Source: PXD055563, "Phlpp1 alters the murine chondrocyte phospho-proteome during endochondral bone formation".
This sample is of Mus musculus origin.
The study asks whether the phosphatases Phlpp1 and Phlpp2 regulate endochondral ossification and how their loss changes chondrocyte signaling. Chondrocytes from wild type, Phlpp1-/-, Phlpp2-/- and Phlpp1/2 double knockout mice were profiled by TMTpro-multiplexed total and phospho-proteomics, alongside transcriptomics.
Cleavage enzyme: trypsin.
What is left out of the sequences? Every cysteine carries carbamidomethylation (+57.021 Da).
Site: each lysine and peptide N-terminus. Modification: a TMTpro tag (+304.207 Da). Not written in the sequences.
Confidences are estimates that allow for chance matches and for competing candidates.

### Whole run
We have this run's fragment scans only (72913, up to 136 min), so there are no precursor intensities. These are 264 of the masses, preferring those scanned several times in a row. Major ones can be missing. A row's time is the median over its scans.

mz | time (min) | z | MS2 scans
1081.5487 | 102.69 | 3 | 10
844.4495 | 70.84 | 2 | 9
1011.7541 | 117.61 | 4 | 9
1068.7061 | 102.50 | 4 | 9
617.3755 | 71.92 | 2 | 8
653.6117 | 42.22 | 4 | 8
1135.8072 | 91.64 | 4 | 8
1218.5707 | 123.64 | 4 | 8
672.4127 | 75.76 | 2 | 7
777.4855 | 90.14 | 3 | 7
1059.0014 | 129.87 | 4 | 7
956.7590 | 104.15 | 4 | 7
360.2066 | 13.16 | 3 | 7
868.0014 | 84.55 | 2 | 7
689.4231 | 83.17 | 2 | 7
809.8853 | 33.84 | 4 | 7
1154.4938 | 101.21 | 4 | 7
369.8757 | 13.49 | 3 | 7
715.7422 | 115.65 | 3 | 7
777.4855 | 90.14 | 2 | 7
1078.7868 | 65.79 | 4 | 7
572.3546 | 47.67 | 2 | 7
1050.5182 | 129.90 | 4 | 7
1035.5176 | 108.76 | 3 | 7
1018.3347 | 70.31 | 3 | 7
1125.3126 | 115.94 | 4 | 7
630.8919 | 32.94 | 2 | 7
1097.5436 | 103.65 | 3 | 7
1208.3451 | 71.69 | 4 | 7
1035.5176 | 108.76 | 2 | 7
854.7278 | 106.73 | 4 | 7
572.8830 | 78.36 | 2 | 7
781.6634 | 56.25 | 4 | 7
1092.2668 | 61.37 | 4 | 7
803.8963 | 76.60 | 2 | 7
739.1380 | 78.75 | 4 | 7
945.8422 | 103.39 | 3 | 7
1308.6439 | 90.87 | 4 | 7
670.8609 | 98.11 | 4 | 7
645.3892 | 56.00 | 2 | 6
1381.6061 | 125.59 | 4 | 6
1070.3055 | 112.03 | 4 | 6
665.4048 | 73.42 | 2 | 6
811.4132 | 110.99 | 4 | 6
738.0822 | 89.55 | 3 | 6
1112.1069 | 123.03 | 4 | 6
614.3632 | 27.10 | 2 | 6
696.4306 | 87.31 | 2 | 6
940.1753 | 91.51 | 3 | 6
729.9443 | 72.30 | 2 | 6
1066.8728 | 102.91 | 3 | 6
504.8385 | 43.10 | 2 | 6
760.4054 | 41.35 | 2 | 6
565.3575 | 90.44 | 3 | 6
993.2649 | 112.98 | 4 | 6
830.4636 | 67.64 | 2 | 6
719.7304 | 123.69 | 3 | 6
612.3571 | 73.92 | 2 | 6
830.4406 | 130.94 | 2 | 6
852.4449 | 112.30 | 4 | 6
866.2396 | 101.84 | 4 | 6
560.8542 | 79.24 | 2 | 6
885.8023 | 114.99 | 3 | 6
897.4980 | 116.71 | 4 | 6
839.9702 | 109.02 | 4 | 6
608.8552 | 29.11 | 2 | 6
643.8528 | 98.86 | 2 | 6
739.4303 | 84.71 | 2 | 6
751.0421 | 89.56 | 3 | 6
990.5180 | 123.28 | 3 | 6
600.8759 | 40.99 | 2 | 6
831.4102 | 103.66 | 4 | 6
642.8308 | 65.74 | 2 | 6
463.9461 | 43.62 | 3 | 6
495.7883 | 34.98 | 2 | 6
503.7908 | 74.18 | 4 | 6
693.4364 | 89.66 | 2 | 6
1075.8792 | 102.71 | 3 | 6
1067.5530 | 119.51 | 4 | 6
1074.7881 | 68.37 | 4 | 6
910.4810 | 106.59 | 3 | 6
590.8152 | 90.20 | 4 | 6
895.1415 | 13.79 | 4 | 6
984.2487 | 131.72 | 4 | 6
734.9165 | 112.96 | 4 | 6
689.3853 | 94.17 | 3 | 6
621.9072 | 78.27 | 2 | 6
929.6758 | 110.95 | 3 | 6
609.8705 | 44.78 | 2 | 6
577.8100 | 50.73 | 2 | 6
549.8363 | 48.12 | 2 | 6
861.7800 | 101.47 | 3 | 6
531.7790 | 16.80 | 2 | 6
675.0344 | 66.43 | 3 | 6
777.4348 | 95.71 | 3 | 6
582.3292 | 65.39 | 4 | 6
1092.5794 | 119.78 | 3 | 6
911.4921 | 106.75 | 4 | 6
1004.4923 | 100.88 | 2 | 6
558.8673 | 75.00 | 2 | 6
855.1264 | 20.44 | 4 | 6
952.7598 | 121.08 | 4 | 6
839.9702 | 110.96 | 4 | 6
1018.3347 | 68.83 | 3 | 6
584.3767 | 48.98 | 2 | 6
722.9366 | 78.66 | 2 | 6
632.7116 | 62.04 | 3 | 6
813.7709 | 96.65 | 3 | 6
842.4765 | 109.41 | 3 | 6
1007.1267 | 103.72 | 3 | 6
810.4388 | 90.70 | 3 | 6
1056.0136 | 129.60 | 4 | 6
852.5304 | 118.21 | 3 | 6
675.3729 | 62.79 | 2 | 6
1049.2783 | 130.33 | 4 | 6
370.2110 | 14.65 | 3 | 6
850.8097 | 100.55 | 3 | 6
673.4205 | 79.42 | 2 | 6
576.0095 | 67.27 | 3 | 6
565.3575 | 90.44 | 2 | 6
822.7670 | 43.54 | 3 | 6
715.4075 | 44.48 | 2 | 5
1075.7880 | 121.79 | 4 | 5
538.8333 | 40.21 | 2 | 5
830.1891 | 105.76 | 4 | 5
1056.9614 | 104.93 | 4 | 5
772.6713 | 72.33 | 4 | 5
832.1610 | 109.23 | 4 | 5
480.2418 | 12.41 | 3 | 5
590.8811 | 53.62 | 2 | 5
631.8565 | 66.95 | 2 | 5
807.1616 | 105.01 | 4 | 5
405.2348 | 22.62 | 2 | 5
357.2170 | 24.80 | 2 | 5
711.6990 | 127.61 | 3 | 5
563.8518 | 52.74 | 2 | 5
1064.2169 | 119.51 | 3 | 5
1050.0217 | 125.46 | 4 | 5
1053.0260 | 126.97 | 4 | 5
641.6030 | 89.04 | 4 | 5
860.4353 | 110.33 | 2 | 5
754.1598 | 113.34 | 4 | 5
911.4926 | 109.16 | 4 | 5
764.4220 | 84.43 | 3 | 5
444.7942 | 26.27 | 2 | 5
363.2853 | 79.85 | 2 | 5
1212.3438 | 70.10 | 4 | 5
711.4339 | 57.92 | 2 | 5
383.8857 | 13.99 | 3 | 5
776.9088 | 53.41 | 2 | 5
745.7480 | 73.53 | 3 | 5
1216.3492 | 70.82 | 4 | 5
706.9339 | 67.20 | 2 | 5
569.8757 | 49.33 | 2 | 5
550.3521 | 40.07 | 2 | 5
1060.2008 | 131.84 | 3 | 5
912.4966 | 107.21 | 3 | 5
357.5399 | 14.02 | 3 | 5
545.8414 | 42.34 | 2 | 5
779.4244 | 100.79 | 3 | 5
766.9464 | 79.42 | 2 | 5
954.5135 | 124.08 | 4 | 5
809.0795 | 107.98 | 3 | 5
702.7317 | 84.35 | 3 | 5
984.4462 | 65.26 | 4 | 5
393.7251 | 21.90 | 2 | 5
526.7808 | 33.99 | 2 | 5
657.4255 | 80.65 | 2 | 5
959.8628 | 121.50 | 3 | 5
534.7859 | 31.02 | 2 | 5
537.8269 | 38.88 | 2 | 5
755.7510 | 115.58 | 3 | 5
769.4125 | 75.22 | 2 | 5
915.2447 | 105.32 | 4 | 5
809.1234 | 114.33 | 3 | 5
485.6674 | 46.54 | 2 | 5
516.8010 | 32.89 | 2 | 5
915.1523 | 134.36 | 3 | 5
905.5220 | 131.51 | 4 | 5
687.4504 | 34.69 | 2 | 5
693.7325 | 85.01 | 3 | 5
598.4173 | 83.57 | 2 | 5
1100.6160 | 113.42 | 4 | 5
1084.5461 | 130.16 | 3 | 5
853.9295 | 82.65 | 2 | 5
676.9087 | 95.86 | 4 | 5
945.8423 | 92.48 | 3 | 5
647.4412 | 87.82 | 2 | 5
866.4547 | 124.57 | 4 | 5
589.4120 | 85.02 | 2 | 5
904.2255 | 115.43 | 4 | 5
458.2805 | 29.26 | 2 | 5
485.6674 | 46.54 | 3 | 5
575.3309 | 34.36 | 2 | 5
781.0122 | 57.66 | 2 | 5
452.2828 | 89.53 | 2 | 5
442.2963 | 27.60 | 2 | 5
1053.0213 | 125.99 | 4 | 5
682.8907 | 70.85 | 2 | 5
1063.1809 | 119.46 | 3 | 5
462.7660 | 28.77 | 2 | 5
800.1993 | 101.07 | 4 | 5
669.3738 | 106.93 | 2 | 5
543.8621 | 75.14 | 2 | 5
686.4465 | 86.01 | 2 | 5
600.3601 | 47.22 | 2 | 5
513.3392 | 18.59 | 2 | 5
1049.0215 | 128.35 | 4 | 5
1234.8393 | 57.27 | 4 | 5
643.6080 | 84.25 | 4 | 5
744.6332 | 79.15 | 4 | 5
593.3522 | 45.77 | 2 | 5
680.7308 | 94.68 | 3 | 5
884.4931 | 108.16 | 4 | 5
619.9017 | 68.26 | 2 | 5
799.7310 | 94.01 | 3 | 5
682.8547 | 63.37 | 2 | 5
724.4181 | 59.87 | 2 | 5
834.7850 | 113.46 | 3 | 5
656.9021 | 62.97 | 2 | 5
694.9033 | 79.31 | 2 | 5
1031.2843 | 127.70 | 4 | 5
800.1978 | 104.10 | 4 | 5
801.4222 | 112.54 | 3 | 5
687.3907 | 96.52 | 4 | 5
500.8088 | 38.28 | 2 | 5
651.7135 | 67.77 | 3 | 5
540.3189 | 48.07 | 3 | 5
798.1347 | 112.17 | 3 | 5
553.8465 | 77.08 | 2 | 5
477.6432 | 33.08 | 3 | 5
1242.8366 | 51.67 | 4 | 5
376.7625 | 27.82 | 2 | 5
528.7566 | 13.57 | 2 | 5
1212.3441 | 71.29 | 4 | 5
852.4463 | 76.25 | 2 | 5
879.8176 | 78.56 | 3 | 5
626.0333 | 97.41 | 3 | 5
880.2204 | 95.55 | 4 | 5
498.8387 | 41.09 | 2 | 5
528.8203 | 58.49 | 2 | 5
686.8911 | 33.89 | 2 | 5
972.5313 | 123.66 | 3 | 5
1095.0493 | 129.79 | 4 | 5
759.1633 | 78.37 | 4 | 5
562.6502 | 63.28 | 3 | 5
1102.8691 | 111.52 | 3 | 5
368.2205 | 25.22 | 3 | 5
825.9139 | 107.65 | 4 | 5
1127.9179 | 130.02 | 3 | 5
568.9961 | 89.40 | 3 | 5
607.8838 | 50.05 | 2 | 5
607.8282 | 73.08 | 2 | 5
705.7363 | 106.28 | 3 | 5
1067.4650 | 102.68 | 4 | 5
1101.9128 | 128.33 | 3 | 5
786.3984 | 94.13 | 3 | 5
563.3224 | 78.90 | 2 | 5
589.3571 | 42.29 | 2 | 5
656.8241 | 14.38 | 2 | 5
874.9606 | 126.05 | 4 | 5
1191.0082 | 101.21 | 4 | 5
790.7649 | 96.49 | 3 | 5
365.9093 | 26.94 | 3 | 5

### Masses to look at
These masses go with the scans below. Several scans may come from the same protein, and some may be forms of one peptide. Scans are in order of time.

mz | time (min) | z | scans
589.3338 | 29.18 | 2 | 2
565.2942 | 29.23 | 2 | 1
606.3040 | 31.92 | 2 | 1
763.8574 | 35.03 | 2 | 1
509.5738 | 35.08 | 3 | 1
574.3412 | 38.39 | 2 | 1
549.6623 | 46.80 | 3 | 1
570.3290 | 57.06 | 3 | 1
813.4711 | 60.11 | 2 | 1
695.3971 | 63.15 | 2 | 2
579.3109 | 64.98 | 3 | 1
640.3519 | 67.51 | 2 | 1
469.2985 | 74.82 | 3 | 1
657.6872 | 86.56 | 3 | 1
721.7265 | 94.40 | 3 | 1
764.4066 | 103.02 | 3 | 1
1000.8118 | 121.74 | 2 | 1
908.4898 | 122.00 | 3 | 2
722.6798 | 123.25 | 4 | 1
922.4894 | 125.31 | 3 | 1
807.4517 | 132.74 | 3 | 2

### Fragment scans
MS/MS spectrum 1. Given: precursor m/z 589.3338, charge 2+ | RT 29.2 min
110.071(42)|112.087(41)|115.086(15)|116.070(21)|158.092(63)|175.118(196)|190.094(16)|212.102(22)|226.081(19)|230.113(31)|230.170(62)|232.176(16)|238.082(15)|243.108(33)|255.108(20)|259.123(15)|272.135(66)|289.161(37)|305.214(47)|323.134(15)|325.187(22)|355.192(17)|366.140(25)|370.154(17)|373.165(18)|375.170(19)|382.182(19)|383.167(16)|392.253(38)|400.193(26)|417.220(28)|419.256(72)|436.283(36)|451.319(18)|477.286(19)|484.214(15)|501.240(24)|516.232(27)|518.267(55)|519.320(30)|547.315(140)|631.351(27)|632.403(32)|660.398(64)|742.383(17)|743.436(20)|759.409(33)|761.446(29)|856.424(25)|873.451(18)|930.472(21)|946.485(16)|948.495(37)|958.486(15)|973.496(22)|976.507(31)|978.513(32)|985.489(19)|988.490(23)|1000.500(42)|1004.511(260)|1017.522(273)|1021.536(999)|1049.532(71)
Identified fragments:
- y(1), 175.118
- y(2), 289.161
- y(3), 417.220
- y(4), 518.267
- y(5), 631.351
- y(6), 759.409
- b(1), 419.256
- b(2), 547.315
- b(3), 660.398
- b(4), 761.446
- y(1)-NH3, 158.092
- y(2)-NH3, 272.135
- y(3)-NH3, 400.193
- y(4)-NH3, 501.240
- y(6)-NH3, 742.383
- b(4)-H2O, 743.436
- a(2), 519.320
- a(3), 632.403
- Imm-R-NH3, 112.087
- tag ion, 305.214
Possible identities:
* NQLTQNR [0.99]

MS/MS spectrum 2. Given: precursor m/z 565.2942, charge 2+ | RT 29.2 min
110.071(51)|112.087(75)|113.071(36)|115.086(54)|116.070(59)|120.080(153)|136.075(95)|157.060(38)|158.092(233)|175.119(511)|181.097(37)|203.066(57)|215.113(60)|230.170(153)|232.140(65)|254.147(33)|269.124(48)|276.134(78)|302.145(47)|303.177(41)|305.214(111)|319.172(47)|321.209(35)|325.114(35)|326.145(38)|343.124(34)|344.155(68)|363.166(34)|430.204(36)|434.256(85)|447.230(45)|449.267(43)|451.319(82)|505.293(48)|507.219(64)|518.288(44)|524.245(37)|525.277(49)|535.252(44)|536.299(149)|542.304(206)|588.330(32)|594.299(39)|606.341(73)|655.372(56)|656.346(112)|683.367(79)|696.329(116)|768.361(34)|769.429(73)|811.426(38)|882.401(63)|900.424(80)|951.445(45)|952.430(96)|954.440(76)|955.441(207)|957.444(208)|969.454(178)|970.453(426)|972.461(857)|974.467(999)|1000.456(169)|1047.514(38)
Identified fragments:
- y(1), 175.119
- y(2), 232.140
- y(3), 319.172
- y(4), 447.230
- y(5), 594.299
- y(7), 768.361
- b(2), 449.267
- b(3), 536.299
- b(4), 683.367
- b(5), 811.426
- y(1)-NH3, 158.092
- y(2)-NH3, 215.113
- y(3)-NH3, 302.145
- y(4)-NH3, 430.204
- b(3)-H2O, 518.288
- a(4), 655.372
- int SFQ, 363.166
- Imm-R-NH3, 112.087
- Imm-F, 120.080
- tag ion, 305.214
Possible identities:
* GSSFQSGR [0.90]
* EATYGER [0.10]
More than one sequence is compatible with the scan.

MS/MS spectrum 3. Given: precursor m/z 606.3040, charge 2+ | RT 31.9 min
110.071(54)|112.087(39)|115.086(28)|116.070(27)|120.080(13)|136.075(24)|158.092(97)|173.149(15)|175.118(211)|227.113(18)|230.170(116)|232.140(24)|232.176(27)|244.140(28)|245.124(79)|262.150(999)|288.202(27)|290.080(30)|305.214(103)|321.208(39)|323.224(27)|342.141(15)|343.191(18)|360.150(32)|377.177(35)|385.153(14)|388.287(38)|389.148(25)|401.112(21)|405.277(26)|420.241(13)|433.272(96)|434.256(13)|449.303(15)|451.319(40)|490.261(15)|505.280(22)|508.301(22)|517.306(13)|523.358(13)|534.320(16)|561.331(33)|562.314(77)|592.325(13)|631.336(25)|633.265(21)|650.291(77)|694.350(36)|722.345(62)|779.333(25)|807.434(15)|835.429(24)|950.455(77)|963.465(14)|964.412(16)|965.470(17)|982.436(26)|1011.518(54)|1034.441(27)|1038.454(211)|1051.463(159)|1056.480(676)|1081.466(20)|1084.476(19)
Identified fragments:
- y(1), 175.118
- y(2), 262.150
- y(3), 377.177
- y(4), 490.261
- y(5), 650.291
- y(6), 779.333
- b(1), 433.272
- b(2), 562.314
- b(3), 722.345
- b(4), 835.429
- b(5), 950.455
- y(1)-NH3, 158.092
- y(2)-H2O, 244.140
- y(2)-NH3, 245.124
- y(3)-NH3, 360.150
- y(5)-NH3, 633.265
- a(1), 405.277
- a(2), 534.320
- a(3), 694.350
- a(4), 807.434
- int EC, 290.080
- int CLD, 389.148
- Imm-R-NH3, 112.087
- tag ion, 305.214
Possible identities:
* QECLDSR [0.99]

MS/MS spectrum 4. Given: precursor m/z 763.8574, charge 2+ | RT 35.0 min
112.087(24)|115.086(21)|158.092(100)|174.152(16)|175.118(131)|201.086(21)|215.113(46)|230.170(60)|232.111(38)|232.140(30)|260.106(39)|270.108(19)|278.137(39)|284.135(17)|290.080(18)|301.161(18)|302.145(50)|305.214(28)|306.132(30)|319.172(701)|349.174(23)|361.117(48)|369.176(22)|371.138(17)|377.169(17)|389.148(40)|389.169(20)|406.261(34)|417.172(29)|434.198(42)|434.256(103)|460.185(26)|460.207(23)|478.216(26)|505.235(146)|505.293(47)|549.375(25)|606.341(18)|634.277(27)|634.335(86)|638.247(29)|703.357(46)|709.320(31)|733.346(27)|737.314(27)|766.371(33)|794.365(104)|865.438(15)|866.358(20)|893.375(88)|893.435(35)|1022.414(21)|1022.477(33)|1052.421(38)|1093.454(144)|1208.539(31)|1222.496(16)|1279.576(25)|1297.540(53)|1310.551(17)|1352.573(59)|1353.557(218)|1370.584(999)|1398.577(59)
Identified fragments:
- y(1), 175.118
- y(2), 232.140
- y(3), 319.172
- y(4), 434.198
- y(5), 505.235
- y(6), 634.277
- y(7), 733.346
- y(8), 893.375
- y(9), 1022.414
- y(10), 1093.454
- b(1), 434.256
- b(2), 505.293
- b(3), 634.335
- b(4), 794.365
- b(5), 893.435
- b(6), 1022.477
- b(8), 1208.539
- y(1)-NH3, 158.092
- y(2)-NH3, 215.113
- y(3)-H2O, 301.161
- y(3)-NH3, 302.145
- y(4)-NH3, 417.172
- a(1), 406.261
- a(3), 606.341
- a(4), 766.371
- a(5), 865.438
- int AE, 201.086
- int CV-CO, 232.111
- int CV, 260.106
- int EC, 290.080
- int AEC, 361.117
- int ECV-H2O, 371.138
- int ECV, 389.148
- int AECV, 460.185
- Imm-R-NH3, 112.087
- tag ion, 305.214
Possible identities:
* EAECVEADSGR [0.99]

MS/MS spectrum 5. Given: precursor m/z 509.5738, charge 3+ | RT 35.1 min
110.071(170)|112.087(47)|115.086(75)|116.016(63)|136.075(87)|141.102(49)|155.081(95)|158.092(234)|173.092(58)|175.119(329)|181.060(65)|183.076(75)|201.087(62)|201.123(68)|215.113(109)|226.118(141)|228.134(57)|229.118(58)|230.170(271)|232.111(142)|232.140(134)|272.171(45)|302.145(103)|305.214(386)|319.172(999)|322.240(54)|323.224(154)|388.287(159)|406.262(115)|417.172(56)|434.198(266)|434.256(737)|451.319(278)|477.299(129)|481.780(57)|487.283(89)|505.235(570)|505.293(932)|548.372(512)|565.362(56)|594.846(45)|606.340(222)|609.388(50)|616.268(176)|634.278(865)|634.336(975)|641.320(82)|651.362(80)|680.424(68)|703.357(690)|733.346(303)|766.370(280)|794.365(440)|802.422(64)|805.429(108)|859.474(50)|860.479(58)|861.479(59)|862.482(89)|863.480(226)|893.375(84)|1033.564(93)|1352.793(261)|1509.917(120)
Same neutral mass as scan 4, at another charge and at about the same time. Recurring here: scan 4's y(1), y(2), y(3), y(4), y(5), y(6), y(7) and y(8).
Identified fragments:
- y(1), 175.119
- y(2), 232.140
- y(3), 319.172
- y(4), 434.198
- y(5), 505.235
- y(6), 634.278
- y(7), 733.346
- y(8), 893.375
- b(1), 434.256
- b(2), 505.293
- b(3), 634.336
- b(4), 794.365
- y(1)-NH3, 158.092
- y(2)-NH3, 215.113
- y(3)-NH3, 302.145
- y(4)-NH3, 417.172
- y(6)-H2O, 616.268
- b(2)-H2O, 487.283
- a(1), 406.262
- a(2), 477.299
- a(3), 606.340
- a(4), 766.370
- int AE-CO, 173.092
- int AE-H2O, 183.076
- int AE, 201.087
- int VE-CO, 201.123
- int VE, 229.118
- Imm-R-NH3, 112.087
- tag ion, 305.214
Possible identities:
* EAECVEADSGR [0.99]

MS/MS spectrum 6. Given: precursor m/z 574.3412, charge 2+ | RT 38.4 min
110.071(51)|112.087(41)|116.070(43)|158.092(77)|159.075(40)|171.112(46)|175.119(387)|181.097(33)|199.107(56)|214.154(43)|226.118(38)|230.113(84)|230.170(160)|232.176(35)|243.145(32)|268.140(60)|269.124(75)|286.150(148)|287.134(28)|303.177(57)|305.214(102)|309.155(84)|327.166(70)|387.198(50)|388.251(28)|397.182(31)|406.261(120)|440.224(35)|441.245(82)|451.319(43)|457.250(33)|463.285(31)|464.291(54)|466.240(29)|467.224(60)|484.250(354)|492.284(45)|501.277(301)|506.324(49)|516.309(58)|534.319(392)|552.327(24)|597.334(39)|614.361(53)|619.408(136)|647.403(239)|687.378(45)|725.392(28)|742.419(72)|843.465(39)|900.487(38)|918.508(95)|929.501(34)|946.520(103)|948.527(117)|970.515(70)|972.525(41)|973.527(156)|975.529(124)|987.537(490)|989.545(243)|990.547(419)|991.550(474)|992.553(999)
Identified fragments:
- y(1), 175.119
- y(2), 303.177
- y(4), 501.277
- y(5), 614.361
- y(6), 742.419
- b(1), 406.261
- b(2), 534.319
- b(3), 647.403
- y(1)-NH3, 158.092
- y(2)-NH3, 286.150
- y(3)-NH3, 387.198
- y(4)-NH3, 484.250
- y(5)-NH3, 597.334
- y(6)-NH3, 725.392
- b(2)-H2O, 516.309
- a(2), 506.324
- a(3), 619.408
- int PTQ-H2O, 309.155
- int PTQ, 327.166
- Imm-R-NH3, 112.087
- tag ion, 305.214
Possible identities:
* TQIPTQR [0.99]

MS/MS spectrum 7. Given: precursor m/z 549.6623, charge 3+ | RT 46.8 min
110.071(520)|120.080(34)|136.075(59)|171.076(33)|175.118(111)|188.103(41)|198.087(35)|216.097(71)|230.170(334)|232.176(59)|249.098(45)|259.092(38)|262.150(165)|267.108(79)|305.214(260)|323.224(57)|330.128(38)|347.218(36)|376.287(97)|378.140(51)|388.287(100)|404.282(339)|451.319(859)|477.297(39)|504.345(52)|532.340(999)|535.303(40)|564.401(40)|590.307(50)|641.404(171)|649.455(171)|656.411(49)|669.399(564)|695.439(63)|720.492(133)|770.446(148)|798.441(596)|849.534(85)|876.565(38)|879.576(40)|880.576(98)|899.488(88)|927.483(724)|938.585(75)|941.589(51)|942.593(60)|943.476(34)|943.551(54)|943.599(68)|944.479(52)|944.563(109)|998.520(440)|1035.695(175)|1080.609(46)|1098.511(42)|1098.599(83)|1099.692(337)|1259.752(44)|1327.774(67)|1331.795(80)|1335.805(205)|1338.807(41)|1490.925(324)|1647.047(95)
Identified fragments:
- y(1), 451.319
- y(3), 649.455
- y(4), 720.492
- y(5), 849.534
- b(1), 404.282
- b(2), 532.340
- b(3), 669.399
- b(4), 798.441
- b(5), 927.483
- b(6), 998.520
- y(7)-NH3, 1098.599
- a(1), 376.287
- a(2), 504.345
- a(3), 641.404
- a(4), 770.446
- a(5), 899.488
- int HE-H2O, 249.098
- int EE, 259.092
- int HE, 267.108
- int EEA, 330.128
- Imm-H, 110.071
- tag ion, 305.214
Possible identities:
* VQHEEAVVK [0.99]

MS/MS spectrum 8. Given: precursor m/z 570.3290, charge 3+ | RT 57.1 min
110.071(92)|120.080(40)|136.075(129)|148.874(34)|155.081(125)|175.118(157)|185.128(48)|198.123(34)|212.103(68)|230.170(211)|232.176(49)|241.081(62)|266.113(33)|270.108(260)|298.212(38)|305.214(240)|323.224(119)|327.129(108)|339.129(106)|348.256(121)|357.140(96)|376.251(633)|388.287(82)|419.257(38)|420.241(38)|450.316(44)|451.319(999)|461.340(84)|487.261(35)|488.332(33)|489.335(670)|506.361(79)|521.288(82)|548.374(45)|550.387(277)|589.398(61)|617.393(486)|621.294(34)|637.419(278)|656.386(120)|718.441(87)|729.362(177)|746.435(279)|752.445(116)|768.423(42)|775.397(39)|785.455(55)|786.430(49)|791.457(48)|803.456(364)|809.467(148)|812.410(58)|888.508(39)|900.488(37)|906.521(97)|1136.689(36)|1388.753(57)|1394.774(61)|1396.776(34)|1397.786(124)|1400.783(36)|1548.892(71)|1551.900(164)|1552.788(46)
Identified fragments:
- y(1), 451.319
- y(2), 550.387
- y(3), 637.419
- y(4), 752.445
- y(5), 809.467
- y(6), 906.521
- b(1), 376.251
- b(2), 489.335
- b(3), 617.393
- b(4), 746.435
- b(5), 803.456
- y(5)-H2O, 791.457
- y(6)-H2O, 888.508
- b(5)-NH3, 786.430
- a(1), 348.256
- a(2), 461.340
- a(3), 589.398
- a(4), 718.441
- int GP, 155.081
- int GPG, 212.103
- int PGD, 270.108
- int GPGD, 327.129
- int PGDS, 357.140
- tag ion, 305.214
Possible identities:
* AIQEGPGDSVK [0.99]

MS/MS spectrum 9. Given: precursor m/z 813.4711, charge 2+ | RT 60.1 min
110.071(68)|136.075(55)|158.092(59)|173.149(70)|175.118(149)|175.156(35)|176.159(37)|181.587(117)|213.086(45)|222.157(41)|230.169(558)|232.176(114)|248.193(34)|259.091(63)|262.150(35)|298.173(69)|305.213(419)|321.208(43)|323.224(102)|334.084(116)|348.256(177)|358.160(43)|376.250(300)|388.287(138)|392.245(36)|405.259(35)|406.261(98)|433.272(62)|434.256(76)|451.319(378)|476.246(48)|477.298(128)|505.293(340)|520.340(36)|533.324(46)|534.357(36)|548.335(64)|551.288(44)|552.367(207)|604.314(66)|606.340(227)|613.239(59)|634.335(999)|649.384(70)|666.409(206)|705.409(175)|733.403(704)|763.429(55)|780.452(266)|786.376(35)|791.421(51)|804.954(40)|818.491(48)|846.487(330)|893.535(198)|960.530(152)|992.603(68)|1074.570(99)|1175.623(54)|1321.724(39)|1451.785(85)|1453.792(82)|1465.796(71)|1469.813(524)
Identified fragments:
- y(1), 451.319
- y(2), 552.367
- y(3), 666.409
- y(4), 780.452
- y(5), 893.535
- y(6), 992.603
- b(1), 376.250
- b(2), 505.293
- b(3), 634.335
- b(4), 733.403
- b(5), 846.487
- b(6), 960.530
- b(7), 1074.570
- b(8), 1175.623
- y(2)-H2O, 534.357
- y(3)-NH3, 649.384
- y(4)-NH3, 763.429
- a(1), 348.256
- a(2), 477.298
- a(3), 606.340
- a(4), 705.409
- a(5), 818.491
- precursor-NH3++, 804.954
- int EE, 259.091
- int EEV, 358.160
- tag ion, 305.213
Possible identities:
* AEEVINNTK [0.99]

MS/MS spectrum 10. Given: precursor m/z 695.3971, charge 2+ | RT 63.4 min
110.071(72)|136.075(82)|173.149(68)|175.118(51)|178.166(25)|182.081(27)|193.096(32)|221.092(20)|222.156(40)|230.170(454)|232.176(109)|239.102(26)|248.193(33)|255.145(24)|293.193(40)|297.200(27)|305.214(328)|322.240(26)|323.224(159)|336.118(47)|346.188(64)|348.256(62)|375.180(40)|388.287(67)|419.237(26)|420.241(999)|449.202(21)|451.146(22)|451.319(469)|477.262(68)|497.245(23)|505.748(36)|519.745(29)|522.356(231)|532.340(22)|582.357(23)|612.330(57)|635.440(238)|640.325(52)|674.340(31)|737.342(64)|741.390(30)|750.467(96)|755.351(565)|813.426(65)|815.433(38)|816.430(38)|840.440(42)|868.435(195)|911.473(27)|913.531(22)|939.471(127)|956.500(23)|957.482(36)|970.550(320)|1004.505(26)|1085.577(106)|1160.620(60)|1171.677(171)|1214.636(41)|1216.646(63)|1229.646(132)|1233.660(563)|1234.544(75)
Identified fragments:
- y(1), 451.319
- y(2), 522.356
- y(3), 635.440
- y(4), 750.467
- y(5), 913.531
- y(6), 970.550
- b(1), 420.241
- b(2), 477.262
- b(3), 640.325
- b(4), 755.351
- b(5), 868.435
- b(6), 939.471
- b(4)-H2O, 737.342
- a(3), 612.330
- a(5), 840.440
- a(6), 911.473
- int GY-CO, 193.096
- int GY, 221.092
- int GYD, 336.118
- int GYDL, 449.202
- Imm-Y, 136.075
- tag ion, 305.214
Possible identities:
* N(+0.98)GYDLAK [0.99]

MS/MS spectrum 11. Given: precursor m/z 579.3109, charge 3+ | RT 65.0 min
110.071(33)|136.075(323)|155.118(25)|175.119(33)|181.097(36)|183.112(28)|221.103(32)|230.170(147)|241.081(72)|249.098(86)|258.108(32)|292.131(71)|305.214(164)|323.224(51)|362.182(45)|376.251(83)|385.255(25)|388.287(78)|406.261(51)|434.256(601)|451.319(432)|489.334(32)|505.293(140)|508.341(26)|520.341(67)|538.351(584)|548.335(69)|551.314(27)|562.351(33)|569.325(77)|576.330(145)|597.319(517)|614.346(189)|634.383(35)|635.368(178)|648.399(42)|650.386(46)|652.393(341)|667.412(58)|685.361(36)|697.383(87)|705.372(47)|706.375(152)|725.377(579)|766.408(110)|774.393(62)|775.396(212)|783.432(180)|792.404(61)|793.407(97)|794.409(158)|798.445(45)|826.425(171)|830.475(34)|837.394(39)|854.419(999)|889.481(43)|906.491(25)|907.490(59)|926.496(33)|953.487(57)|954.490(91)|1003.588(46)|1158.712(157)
Identified fragments:
- y(1), 451.319
- y(2), 538.351
- y(3), 652.393
- y(4), 783.432
- b(1), 434.256
- b(2), 597.319
- b(3), 725.377
- b(4), 854.419
- b(5), 953.487
- y(2)-H2O, 520.341
- y(3)-H2O, 634.383
- y(3)-NH3, 635.368
- y(4)-NH3, 766.408
- b(4)-NH3, 837.394
- a(1), 406.261
- a(2), 569.325
- a(3), 697.383
- a(4), 826.425
- int QE, 258.108
- int YQ, 292.131
- Imm-Y, 136.075
- tag ion, 305.214
Possible identities:
* EYQEVMNSK [0.99]

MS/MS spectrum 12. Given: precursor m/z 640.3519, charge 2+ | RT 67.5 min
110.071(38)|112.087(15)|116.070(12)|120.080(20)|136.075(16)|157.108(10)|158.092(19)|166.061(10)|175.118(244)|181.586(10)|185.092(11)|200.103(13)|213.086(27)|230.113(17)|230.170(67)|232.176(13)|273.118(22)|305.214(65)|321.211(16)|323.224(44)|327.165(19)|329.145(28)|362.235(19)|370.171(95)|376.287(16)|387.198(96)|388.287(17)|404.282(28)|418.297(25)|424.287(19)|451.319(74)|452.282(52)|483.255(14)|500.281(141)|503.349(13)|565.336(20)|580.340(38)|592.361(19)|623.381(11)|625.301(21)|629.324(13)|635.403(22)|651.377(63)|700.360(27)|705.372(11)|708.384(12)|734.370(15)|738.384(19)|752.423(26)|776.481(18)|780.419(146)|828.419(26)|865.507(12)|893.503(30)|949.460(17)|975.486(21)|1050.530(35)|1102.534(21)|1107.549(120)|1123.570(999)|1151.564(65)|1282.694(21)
Identified fragments:
- y(1), 175.118
- y(3), 387.198
- y(4), 500.281
- y(5), 629.324
- y(6), 700.360
- y(7), 828.419
- b(1), 452.282
- b(2), 580.340
- b(3), 651.377
- b(4), 780.419
- b(5), 893.503
- y(1)-H2O, 157.108
- y(1)-NH3, 158.092
- y(2)-NH3, 273.118
- y(3)-NH3, 370.171
- y(4)-NH3, 483.255
- a(1), 424.287
- a(3), 623.381
- a(4), 752.423
- a(5), 865.507
- int QAE, 329.145
- Imm-R-NH3, 112.087
- Imm-F, 120.080
- tag ion, 305.214
Possible identities:
* FQAEIPDR [0.99]

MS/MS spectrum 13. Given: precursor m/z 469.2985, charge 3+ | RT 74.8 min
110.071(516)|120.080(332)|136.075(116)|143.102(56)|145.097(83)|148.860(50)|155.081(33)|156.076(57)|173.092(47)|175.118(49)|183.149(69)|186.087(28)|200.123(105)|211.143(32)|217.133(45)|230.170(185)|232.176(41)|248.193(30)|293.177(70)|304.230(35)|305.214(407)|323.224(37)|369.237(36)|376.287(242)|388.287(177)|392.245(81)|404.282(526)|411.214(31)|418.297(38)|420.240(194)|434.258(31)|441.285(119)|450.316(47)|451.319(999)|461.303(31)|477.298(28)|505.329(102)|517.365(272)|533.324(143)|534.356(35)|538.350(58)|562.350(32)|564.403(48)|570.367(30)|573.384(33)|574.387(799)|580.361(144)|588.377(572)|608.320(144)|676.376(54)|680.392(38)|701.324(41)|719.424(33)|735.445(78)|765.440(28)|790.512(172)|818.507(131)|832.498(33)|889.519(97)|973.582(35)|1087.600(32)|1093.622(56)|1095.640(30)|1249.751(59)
Identified fragments:
- y(1), 451.319
- y(2), 588.377
- y(3), 735.445
- y(4), 832.498
- y(5), 889.519
- b(1), 404.282
- b(2), 517.365
- b(3), 574.387
- b(5), 818.507
- y(2)-H2O, 570.367
- a(1), 376.287
- a(5), 790.512
- int GP, 155.081
- Imm-H, 110.071
- Imm-F, 120.080
- tag ion, 305.214
Possible identities:
* VLGPFHK [0.99]

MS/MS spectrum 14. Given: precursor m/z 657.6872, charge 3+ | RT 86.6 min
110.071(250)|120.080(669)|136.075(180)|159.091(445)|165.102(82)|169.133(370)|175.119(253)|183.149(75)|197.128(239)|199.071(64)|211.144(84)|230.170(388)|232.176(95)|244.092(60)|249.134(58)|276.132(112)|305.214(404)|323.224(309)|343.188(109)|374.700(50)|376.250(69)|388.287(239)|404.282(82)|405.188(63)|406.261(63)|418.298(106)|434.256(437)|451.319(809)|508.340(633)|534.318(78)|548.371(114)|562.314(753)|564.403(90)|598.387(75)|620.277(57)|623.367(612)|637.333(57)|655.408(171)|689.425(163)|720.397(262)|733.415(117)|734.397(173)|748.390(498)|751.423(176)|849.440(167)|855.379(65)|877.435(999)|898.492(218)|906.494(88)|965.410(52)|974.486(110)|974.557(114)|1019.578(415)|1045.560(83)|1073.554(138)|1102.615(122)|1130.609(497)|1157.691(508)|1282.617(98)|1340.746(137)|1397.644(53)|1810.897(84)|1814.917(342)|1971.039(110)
Identified fragments:
- y(1), 451.319
- y(2), 508.340
- y(3), 623.367
- y(4), 751.423
- y(5), 898.492
- b(1), 434.256
- b(2), 562.314
- b(3), 748.390
- b(4), 877.435
- b(5), 974.486
- b(6), 1073.554
- y(4)-H2O, 733.415
- y(4)-NH3, 734.397
- a(1), 406.261
- a(2), 534.318
- a(3), 720.397
- a(4), 849.440
- a(6), 1045.560
- precursor, 1971.039
- int PV-CO, 169.133
- int PV, 197.128
- int QD, 244.092
- int FQ, 276.132
- Imm-F, 120.080
- Imm-W, 159.091
- tag ion, 305.214
Possible identities:
* EQWEPVFQDGK [0.99]

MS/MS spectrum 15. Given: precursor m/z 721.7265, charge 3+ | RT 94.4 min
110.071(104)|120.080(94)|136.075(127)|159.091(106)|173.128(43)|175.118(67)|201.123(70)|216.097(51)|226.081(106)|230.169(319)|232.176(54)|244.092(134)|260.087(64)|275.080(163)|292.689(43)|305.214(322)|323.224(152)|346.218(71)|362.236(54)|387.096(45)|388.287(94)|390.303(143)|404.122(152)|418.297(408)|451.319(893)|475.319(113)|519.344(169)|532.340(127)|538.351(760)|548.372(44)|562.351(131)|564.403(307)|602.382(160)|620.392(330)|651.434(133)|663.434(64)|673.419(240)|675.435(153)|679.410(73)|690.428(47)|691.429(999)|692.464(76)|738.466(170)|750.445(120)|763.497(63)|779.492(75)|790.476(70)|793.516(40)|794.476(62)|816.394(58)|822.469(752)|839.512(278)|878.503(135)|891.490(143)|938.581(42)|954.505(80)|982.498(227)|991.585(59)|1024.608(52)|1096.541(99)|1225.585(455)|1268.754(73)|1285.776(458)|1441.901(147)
Identified fragments:
- y(1), 451.319
- y(2), 538.351
- y(3), 651.434
- y(4), 738.466
- y(5), 839.512
- y(6), 938.581
- b(1), 418.297
- b(2), 519.344
- b(3), 620.392
- b(4), 691.429
- b(5), 822.469
- b(6), 982.498
- b(7), 1096.541
- b(8), 1225.585
- b(3)-H2O, 602.382
- b(4)-H2O, 673.419
- a(1), 390.303
- a(4), 663.434
- a(5), 794.476
- a(6), 954.505
- int VT-CO, 173.128
- int VT, 201.123
- int NE-CO, 216.097
- int NE-H2O, 226.081
- int NE, 244.092
- int CN, 275.080
- int CNE, 404.122
- tag ion, 305.214
Possible identities:
* LTTAMCNEVTSLSK [0.99]

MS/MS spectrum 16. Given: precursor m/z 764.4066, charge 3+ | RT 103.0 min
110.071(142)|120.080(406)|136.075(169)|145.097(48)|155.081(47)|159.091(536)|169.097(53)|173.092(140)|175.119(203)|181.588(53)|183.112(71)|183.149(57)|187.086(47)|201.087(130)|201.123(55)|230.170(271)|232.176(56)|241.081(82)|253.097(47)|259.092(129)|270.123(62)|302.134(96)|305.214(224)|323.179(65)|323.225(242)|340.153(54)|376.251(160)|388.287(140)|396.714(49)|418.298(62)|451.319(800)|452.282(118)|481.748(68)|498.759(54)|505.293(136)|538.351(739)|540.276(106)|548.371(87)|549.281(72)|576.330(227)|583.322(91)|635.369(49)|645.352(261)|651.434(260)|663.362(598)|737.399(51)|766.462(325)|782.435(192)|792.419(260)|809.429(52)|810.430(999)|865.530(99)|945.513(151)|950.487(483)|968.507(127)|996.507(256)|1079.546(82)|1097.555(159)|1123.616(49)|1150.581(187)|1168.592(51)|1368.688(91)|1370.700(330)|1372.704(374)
Identified fragments:
- y(1), 451.319
- y(2), 538.351
- y(3), 651.434
- y(4), 766.462
- y(5), 865.530
- y(7), 1123.616
- b(1), 376.251
- b(2), 505.293
- b(3), 576.330
- b(4), 663.362
- b(5), 810.430
- b(6), 996.507
- b(7), 1097.555
- b(8), 1168.592
- b(4)-H2O, 645.352
- b(5)-H2O, 792.419
- b(7)-H2O, 1079.546
- b(8)-H2O, 1150.581
- a(4), 635.369
- a(5), 782.435
- a(6), 968.507
- int TA-CO, 145.097
- int TA-H2O, 155.081
- int TA, 173.092
- int LS-H2O, 183.112
- int EA, 201.087
- int LS, 201.123
- int EE-H2O, 241.081
- int EE, 259.092
- int TAE, 302.134
- Imm-F, 120.080
- Imm-W, 159.091
- tag ion, 305.214
Possible identities:
* AEASFWTAEEVDLSK [0.99]

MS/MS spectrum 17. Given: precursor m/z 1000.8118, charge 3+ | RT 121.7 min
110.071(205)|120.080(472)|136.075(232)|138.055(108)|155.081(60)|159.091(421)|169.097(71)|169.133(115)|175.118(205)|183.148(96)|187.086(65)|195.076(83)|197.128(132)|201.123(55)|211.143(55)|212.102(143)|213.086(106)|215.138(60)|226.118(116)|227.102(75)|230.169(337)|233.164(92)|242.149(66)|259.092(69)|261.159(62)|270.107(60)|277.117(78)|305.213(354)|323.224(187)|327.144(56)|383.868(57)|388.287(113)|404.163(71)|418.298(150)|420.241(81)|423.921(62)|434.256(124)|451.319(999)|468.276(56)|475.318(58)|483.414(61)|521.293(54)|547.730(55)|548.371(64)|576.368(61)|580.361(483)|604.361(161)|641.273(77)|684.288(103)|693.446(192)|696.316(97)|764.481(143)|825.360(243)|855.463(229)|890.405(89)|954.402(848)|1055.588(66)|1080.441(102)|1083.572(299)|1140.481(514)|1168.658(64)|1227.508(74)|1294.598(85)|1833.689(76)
Identified fragments:
- y(1), 451.319
- y(2), 580.361
- y(3), 693.446
- y(4), 764.481
- b(1), 420.241
- b(3), 696.316
- b(4), 825.360
- b(5), 954.402
- b(6), 1140.481
- b(7), 1227.508
- b(5)-CH4SO, 890.405
- a(2), 521.293
- int LF-CO, 233.164
- int EE, 259.092
- int LF, 261.159
- int FE, 277.117
- Imm-F, 120.080
- Imm-W, 159.091
- tag ion, 305.213
Possible identities:
* DEM(+15.99)EEWSASEAMLFEEALEK isolated at M+2 [0.99]

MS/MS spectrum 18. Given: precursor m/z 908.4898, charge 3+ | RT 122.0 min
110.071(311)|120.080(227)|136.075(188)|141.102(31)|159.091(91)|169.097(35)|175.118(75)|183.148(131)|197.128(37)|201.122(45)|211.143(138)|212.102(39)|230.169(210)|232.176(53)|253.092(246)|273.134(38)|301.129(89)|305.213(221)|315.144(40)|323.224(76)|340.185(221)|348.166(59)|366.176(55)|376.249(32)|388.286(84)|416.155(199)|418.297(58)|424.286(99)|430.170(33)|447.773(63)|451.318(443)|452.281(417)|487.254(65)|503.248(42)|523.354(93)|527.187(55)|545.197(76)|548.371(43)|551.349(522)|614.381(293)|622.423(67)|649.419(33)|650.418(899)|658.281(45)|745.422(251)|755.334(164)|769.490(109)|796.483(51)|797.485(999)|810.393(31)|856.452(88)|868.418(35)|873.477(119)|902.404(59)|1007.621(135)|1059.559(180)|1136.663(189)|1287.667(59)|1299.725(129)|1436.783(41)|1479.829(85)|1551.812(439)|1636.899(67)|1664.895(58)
Identified fragments:
- y(1), 451.318
- y(2), 614.381
- y(3), 745.422
- y(4), 873.477
- y(5), 1059.559
- y(7), 1287.667
- b(1), 452.281
- b(2), 551.349
- b(3), 650.418
- b(4), 797.485
- b(6), 1007.621
- b(7), 1136.663
- b(8), 1299.725
- b(9), 1436.783
- b(10), 1551.812
- b(11), 1664.895
- y(4)-NH3, 856.452
- a(1), 424.286
- a(2), 523.354
- a(3), 622.423
- a(4), 769.490
- a(11), 1636.899
- int PI-CO, 183.148
- int PI, 211.143
- int HD, 253.092
- int YH-CO, 273.134
- int YH, 301.129
- int WQ, 315.144
- int PIE, 340.185
- int HDI, 366.176
- int YHD, 416.155
- int EYH, 430.170
- int FPIE, 487.254
- int PIEY, 503.248
- int EYHD, 545.197
- int PIEYHD, 755.334
- Imm-H, 110.071
- Imm-F, 120.080
- Imm-Y, 136.075
- Imm-W, 159.091
- tag ion, 305.213
Possible identities:
* FVVFPIEYHDIWQMYK [0.99]

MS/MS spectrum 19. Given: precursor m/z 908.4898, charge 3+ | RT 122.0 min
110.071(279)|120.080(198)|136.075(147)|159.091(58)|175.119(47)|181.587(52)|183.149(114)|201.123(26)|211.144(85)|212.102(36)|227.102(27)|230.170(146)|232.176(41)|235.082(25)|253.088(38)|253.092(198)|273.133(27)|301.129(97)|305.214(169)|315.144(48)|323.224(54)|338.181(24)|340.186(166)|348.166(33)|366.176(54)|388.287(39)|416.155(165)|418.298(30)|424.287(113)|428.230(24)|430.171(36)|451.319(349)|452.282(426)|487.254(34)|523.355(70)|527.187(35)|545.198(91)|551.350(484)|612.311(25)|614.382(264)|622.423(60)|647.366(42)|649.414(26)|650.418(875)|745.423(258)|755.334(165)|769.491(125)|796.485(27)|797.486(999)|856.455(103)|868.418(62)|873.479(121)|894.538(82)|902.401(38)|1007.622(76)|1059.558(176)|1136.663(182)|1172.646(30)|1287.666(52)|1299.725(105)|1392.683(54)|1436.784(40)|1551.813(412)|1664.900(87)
The same precursor as scan 18 and at about the same time. Recurring here: scan 18's b(10), b(11), y(1), y(2), y(3), y(4), y(5) and y(7).
Identified fragments:
- y(1), 451.319
- y(2), 614.382
- y(3), 745.423
- y(4), 873.479
- y(5), 1059.558
- y(6), 1172.646
- y(7), 1287.666
- b(1), 452.282
- b(2), 551.350
- b(3), 650.418
- b(4), 797.486
- b(5), 894.538
- b(6), 1007.622
- b(7), 1136.663
- b(8), 1299.725
- b(9), 1436.784
- b(10), 1551.813
- b(11), 1664.900
- y(4)-NH3, 856.455
- a(1), 424.287
- a(2), 523.355
- a(3), 622.423
- a(4), 769.491
- int PI-CO, 183.149
- int PI, 211.144
- int HD, 253.092
- int YH-CO, 273.133
- int YH, 301.129
- int WQ, 315.144
- int PIE, 340.186
- int HDI, 366.176
- int YHD, 416.155
- int IWQ, 428.230
- int EYH, 430.171
- int FPIE, 487.254
- int EYHD, 545.198
- int PIEYHD, 755.334
- Imm-H, 110.071
- Imm-F, 120.080
- Imm-Y, 136.075
- Imm-W, 159.091
- tag ion, 305.214
Possible identities:
* FVVFPIEYHDIWQMYK [0.99]

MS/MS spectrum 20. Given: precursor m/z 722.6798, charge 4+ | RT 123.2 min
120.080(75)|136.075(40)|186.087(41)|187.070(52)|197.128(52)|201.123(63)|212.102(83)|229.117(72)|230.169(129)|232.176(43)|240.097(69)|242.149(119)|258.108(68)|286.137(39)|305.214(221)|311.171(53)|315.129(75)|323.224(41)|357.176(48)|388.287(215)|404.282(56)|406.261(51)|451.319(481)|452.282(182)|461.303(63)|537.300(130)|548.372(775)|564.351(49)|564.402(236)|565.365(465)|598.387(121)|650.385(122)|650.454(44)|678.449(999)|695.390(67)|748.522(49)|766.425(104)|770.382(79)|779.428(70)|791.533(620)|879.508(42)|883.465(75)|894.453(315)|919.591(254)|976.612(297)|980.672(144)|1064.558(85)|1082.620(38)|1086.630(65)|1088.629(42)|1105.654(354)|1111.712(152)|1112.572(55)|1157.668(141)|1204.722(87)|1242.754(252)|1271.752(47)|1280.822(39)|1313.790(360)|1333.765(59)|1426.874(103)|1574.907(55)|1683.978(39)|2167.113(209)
Identified fragments:
- y(1), 451.319
- y(2), 548.372
- y(3), 980.672
- y(4), 1111.712
- y(5), 1242.754
- y(6), 1313.790
- y(7), 1426.874
- y(9), 1683.978
- b(1), 452.282
- b(2), 565.365
- b(3), 678.449
- b(4), 791.533
- b(5), 919.591
- b(6), 976.612
- b(7), 1105.654
- b(8), 1204.722
- b(9), 1333.765
- b(11), 1574.907
- b(7)-NH3, 1088.629
- a(3), 650.454
- int QG, 186.087
- int GE, 187.070
- int EV-CO, 201.123
- int EV, 229.117
- int EQ-H2O, 240.097
- int LQ, 242.149
- int EQ, 258.108
- int GEV, 286.137
- int QGE, 315.129
- int VEQ, 357.176
- int MK, 564.351
- int MMK, 695.390
- int AMMK, 766.425
- Imm-F, 120.080
- tag ion, 305.214
Possible identities:
* FLILQGEVEQIAMMKPK [0.99]

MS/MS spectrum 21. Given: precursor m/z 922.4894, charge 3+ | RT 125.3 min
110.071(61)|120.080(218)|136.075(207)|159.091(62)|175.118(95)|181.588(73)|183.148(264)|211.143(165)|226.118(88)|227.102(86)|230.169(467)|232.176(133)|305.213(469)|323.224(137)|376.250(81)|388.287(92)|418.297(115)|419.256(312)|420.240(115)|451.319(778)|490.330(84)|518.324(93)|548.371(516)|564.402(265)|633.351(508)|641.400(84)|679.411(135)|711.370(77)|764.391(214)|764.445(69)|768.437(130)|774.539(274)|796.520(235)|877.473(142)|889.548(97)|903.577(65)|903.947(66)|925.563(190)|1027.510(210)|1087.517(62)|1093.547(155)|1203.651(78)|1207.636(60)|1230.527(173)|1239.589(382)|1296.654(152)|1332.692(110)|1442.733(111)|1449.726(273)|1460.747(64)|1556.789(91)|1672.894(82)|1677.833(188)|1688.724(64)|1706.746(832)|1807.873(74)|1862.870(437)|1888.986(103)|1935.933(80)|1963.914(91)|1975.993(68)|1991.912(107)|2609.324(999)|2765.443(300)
Identified fragments:
- y(1), 451.319
- y(2), 564.402
- y(4), 774.539
- y(5), 903.577
- y(8), 1332.692
- y(9), 1460.747
- y(11), 1672.894
- y(13), 1888.986
- b(1), 419.256
- b(2), 518.324
- b(3), 633.351
- b(4), 764.391
- b(5), 877.473
- b(7), 1093.547
- b(13), 1862.870
- b(14), 1991.912
- y(9)-H2O, 1442.733
- a(2), 490.330
- a(14), 1963.914
- precursor, 2765.443
- Imm-Y, 136.075
- tag ion, 305.213
Possible identities:
* NVDMLSELVQEYDEPILK, carrying a sodium ion in place of a proton (+21.982 Da) at an undetermined site [0.90]

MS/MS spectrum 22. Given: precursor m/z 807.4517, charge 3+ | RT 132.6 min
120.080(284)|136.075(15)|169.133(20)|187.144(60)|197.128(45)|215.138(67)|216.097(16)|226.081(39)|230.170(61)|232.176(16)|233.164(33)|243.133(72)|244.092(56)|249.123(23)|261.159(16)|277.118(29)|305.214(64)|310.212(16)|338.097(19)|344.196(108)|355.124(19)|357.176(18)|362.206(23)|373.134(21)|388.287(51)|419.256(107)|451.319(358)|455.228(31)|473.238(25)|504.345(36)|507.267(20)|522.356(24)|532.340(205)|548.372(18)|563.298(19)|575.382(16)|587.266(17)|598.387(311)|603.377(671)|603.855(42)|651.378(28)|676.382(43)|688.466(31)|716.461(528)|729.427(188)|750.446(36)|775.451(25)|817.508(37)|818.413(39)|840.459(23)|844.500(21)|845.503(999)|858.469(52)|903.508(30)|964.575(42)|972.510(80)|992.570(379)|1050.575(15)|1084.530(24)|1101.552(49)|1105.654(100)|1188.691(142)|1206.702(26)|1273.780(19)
Identified fragments:
- y(1), 451.319
- y(2), 598.387
- y(3), 729.427
- y(4), 858.469
- y(5), 972.510
- y(6), 1101.552
- b(1), 419.256
- b(2), 532.340
- b(3), 603.377
- b(4), 716.461
- b(5), 845.503
- b(6), 992.570
- b(7), 1105.654
- b(8), 1206.702
- y(4)-H2O, 840.459
- y(6)-NH3, 1084.530
- b(8)-H2O, 1188.691
- a(2), 504.345
- a(3), 575.382
- a(4), 688.466
- a(5), 817.508
- a(6), 964.575
- int LT-CO, 187.144
- int LT-H2O, 197.128
- int LT, 215.138
- int EN-CO, 216.097
- int EN-H2O, 226.081
- int FL-CO, 233.164
- int IE, 243.133
- int EN, 244.092
- int EF-CO, 249.123
- int FL, 261.159
- int EF, 277.118
- int FLT-H2O, 344.196
- int ENE-H2O, 355.124
- int LEN, 357.176
- int FLT, 362.206
- int ENE, 373.134
- Imm-F, 120.080
- tag ion, 305.214
Possible identities:
* NIAIEFLTLENEMFK [0.99]

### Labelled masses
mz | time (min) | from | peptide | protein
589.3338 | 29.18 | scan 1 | NQLTQNR | Mta2
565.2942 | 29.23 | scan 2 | GSSFQSGR | Exoc2
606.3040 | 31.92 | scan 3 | QECLDSR | Psma1
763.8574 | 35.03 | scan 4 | EAECVEADSGR | Krt85 (or a close relative), a contaminant
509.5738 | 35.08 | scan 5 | EAECVEADSGR | Krt85 (or a close relative), a contaminant
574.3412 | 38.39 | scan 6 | TQIPTQR | Psma1
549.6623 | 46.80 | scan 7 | VQHEEAVVK | Smc4
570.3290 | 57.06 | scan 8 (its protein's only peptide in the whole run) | AIQEGPGDSVK | Klc4 (rests on one peptide)
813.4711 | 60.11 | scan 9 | AEEVINNTK | Smc4
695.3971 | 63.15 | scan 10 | N(+0.98)GYDLAK | Mta2
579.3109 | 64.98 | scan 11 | EYQEVMNSK | Krt85 (or a close relative), a contaminant
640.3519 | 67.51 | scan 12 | FQAEIPDR | Mta2
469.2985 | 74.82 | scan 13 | VLGPFHK | Smc4
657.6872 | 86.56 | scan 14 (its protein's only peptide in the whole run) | EQWEPVFQDGK | Frg1 (rests on one peptide)
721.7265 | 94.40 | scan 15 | LTTAMCNEVTSLSK | Fam114a1
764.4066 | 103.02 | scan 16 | AEASFWTAEEVDLSK | Rrm2
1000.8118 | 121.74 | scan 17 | DEM(+15.99)EEWSASEAMLFEEALEK isolated at M+2 | Mta2
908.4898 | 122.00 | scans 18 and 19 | FVVFPIEYHDIWQMYK | Rrm2
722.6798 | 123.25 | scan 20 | FLILQGEVEQIAMMKPK | Smc4
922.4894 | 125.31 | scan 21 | NVDMLSELVQEYDEPILK with a sodium ion in place of a proton (+21.982 Da); the site is not settled | Nap1l4
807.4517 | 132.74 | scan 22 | NIAIEFLTLENEMFK | Smc4

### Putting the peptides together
- Scans 1, 10, 12 and 17: 4 peptides of Metastasis-associated protein MTA2 (Mta2, Q9R190). These scans cover residues 153-160, 241-247, 263-282 and 545-551 of its 668 residues.
- Scans 3 and 6: 2 peptides of Proteasome subunit alpha type-1 (Psma1, Q9R1P4). These scans cover residues 90-96 and 116-122 of its 263 residues.
- Scans 4, 5 and 11: 2 peptides of Keratin, type II cuticular Hb5 (Krt85, Q9Z2T6), a common contaminant. These scans cover residues 182-192 and 405-413 of its 507 residues. Each could also come from a close relative.
- Scans 7, 9, 13, 20 and 22: 5 peptides of Structural maintenance of chromosomes protein 4 (Smc4, Q8CG47). These scans cover residues 98-104, 223-239, 301-315, 796-804 and 967-975 of its 1286 residues.
- Scans 16, 18 and 19: 2 peptides of Ribonucleoside-diphosphate reductase subunit M2 (Rrm2, P11157). These scans cover residues 81-96 and 98-112 of its 390 residues.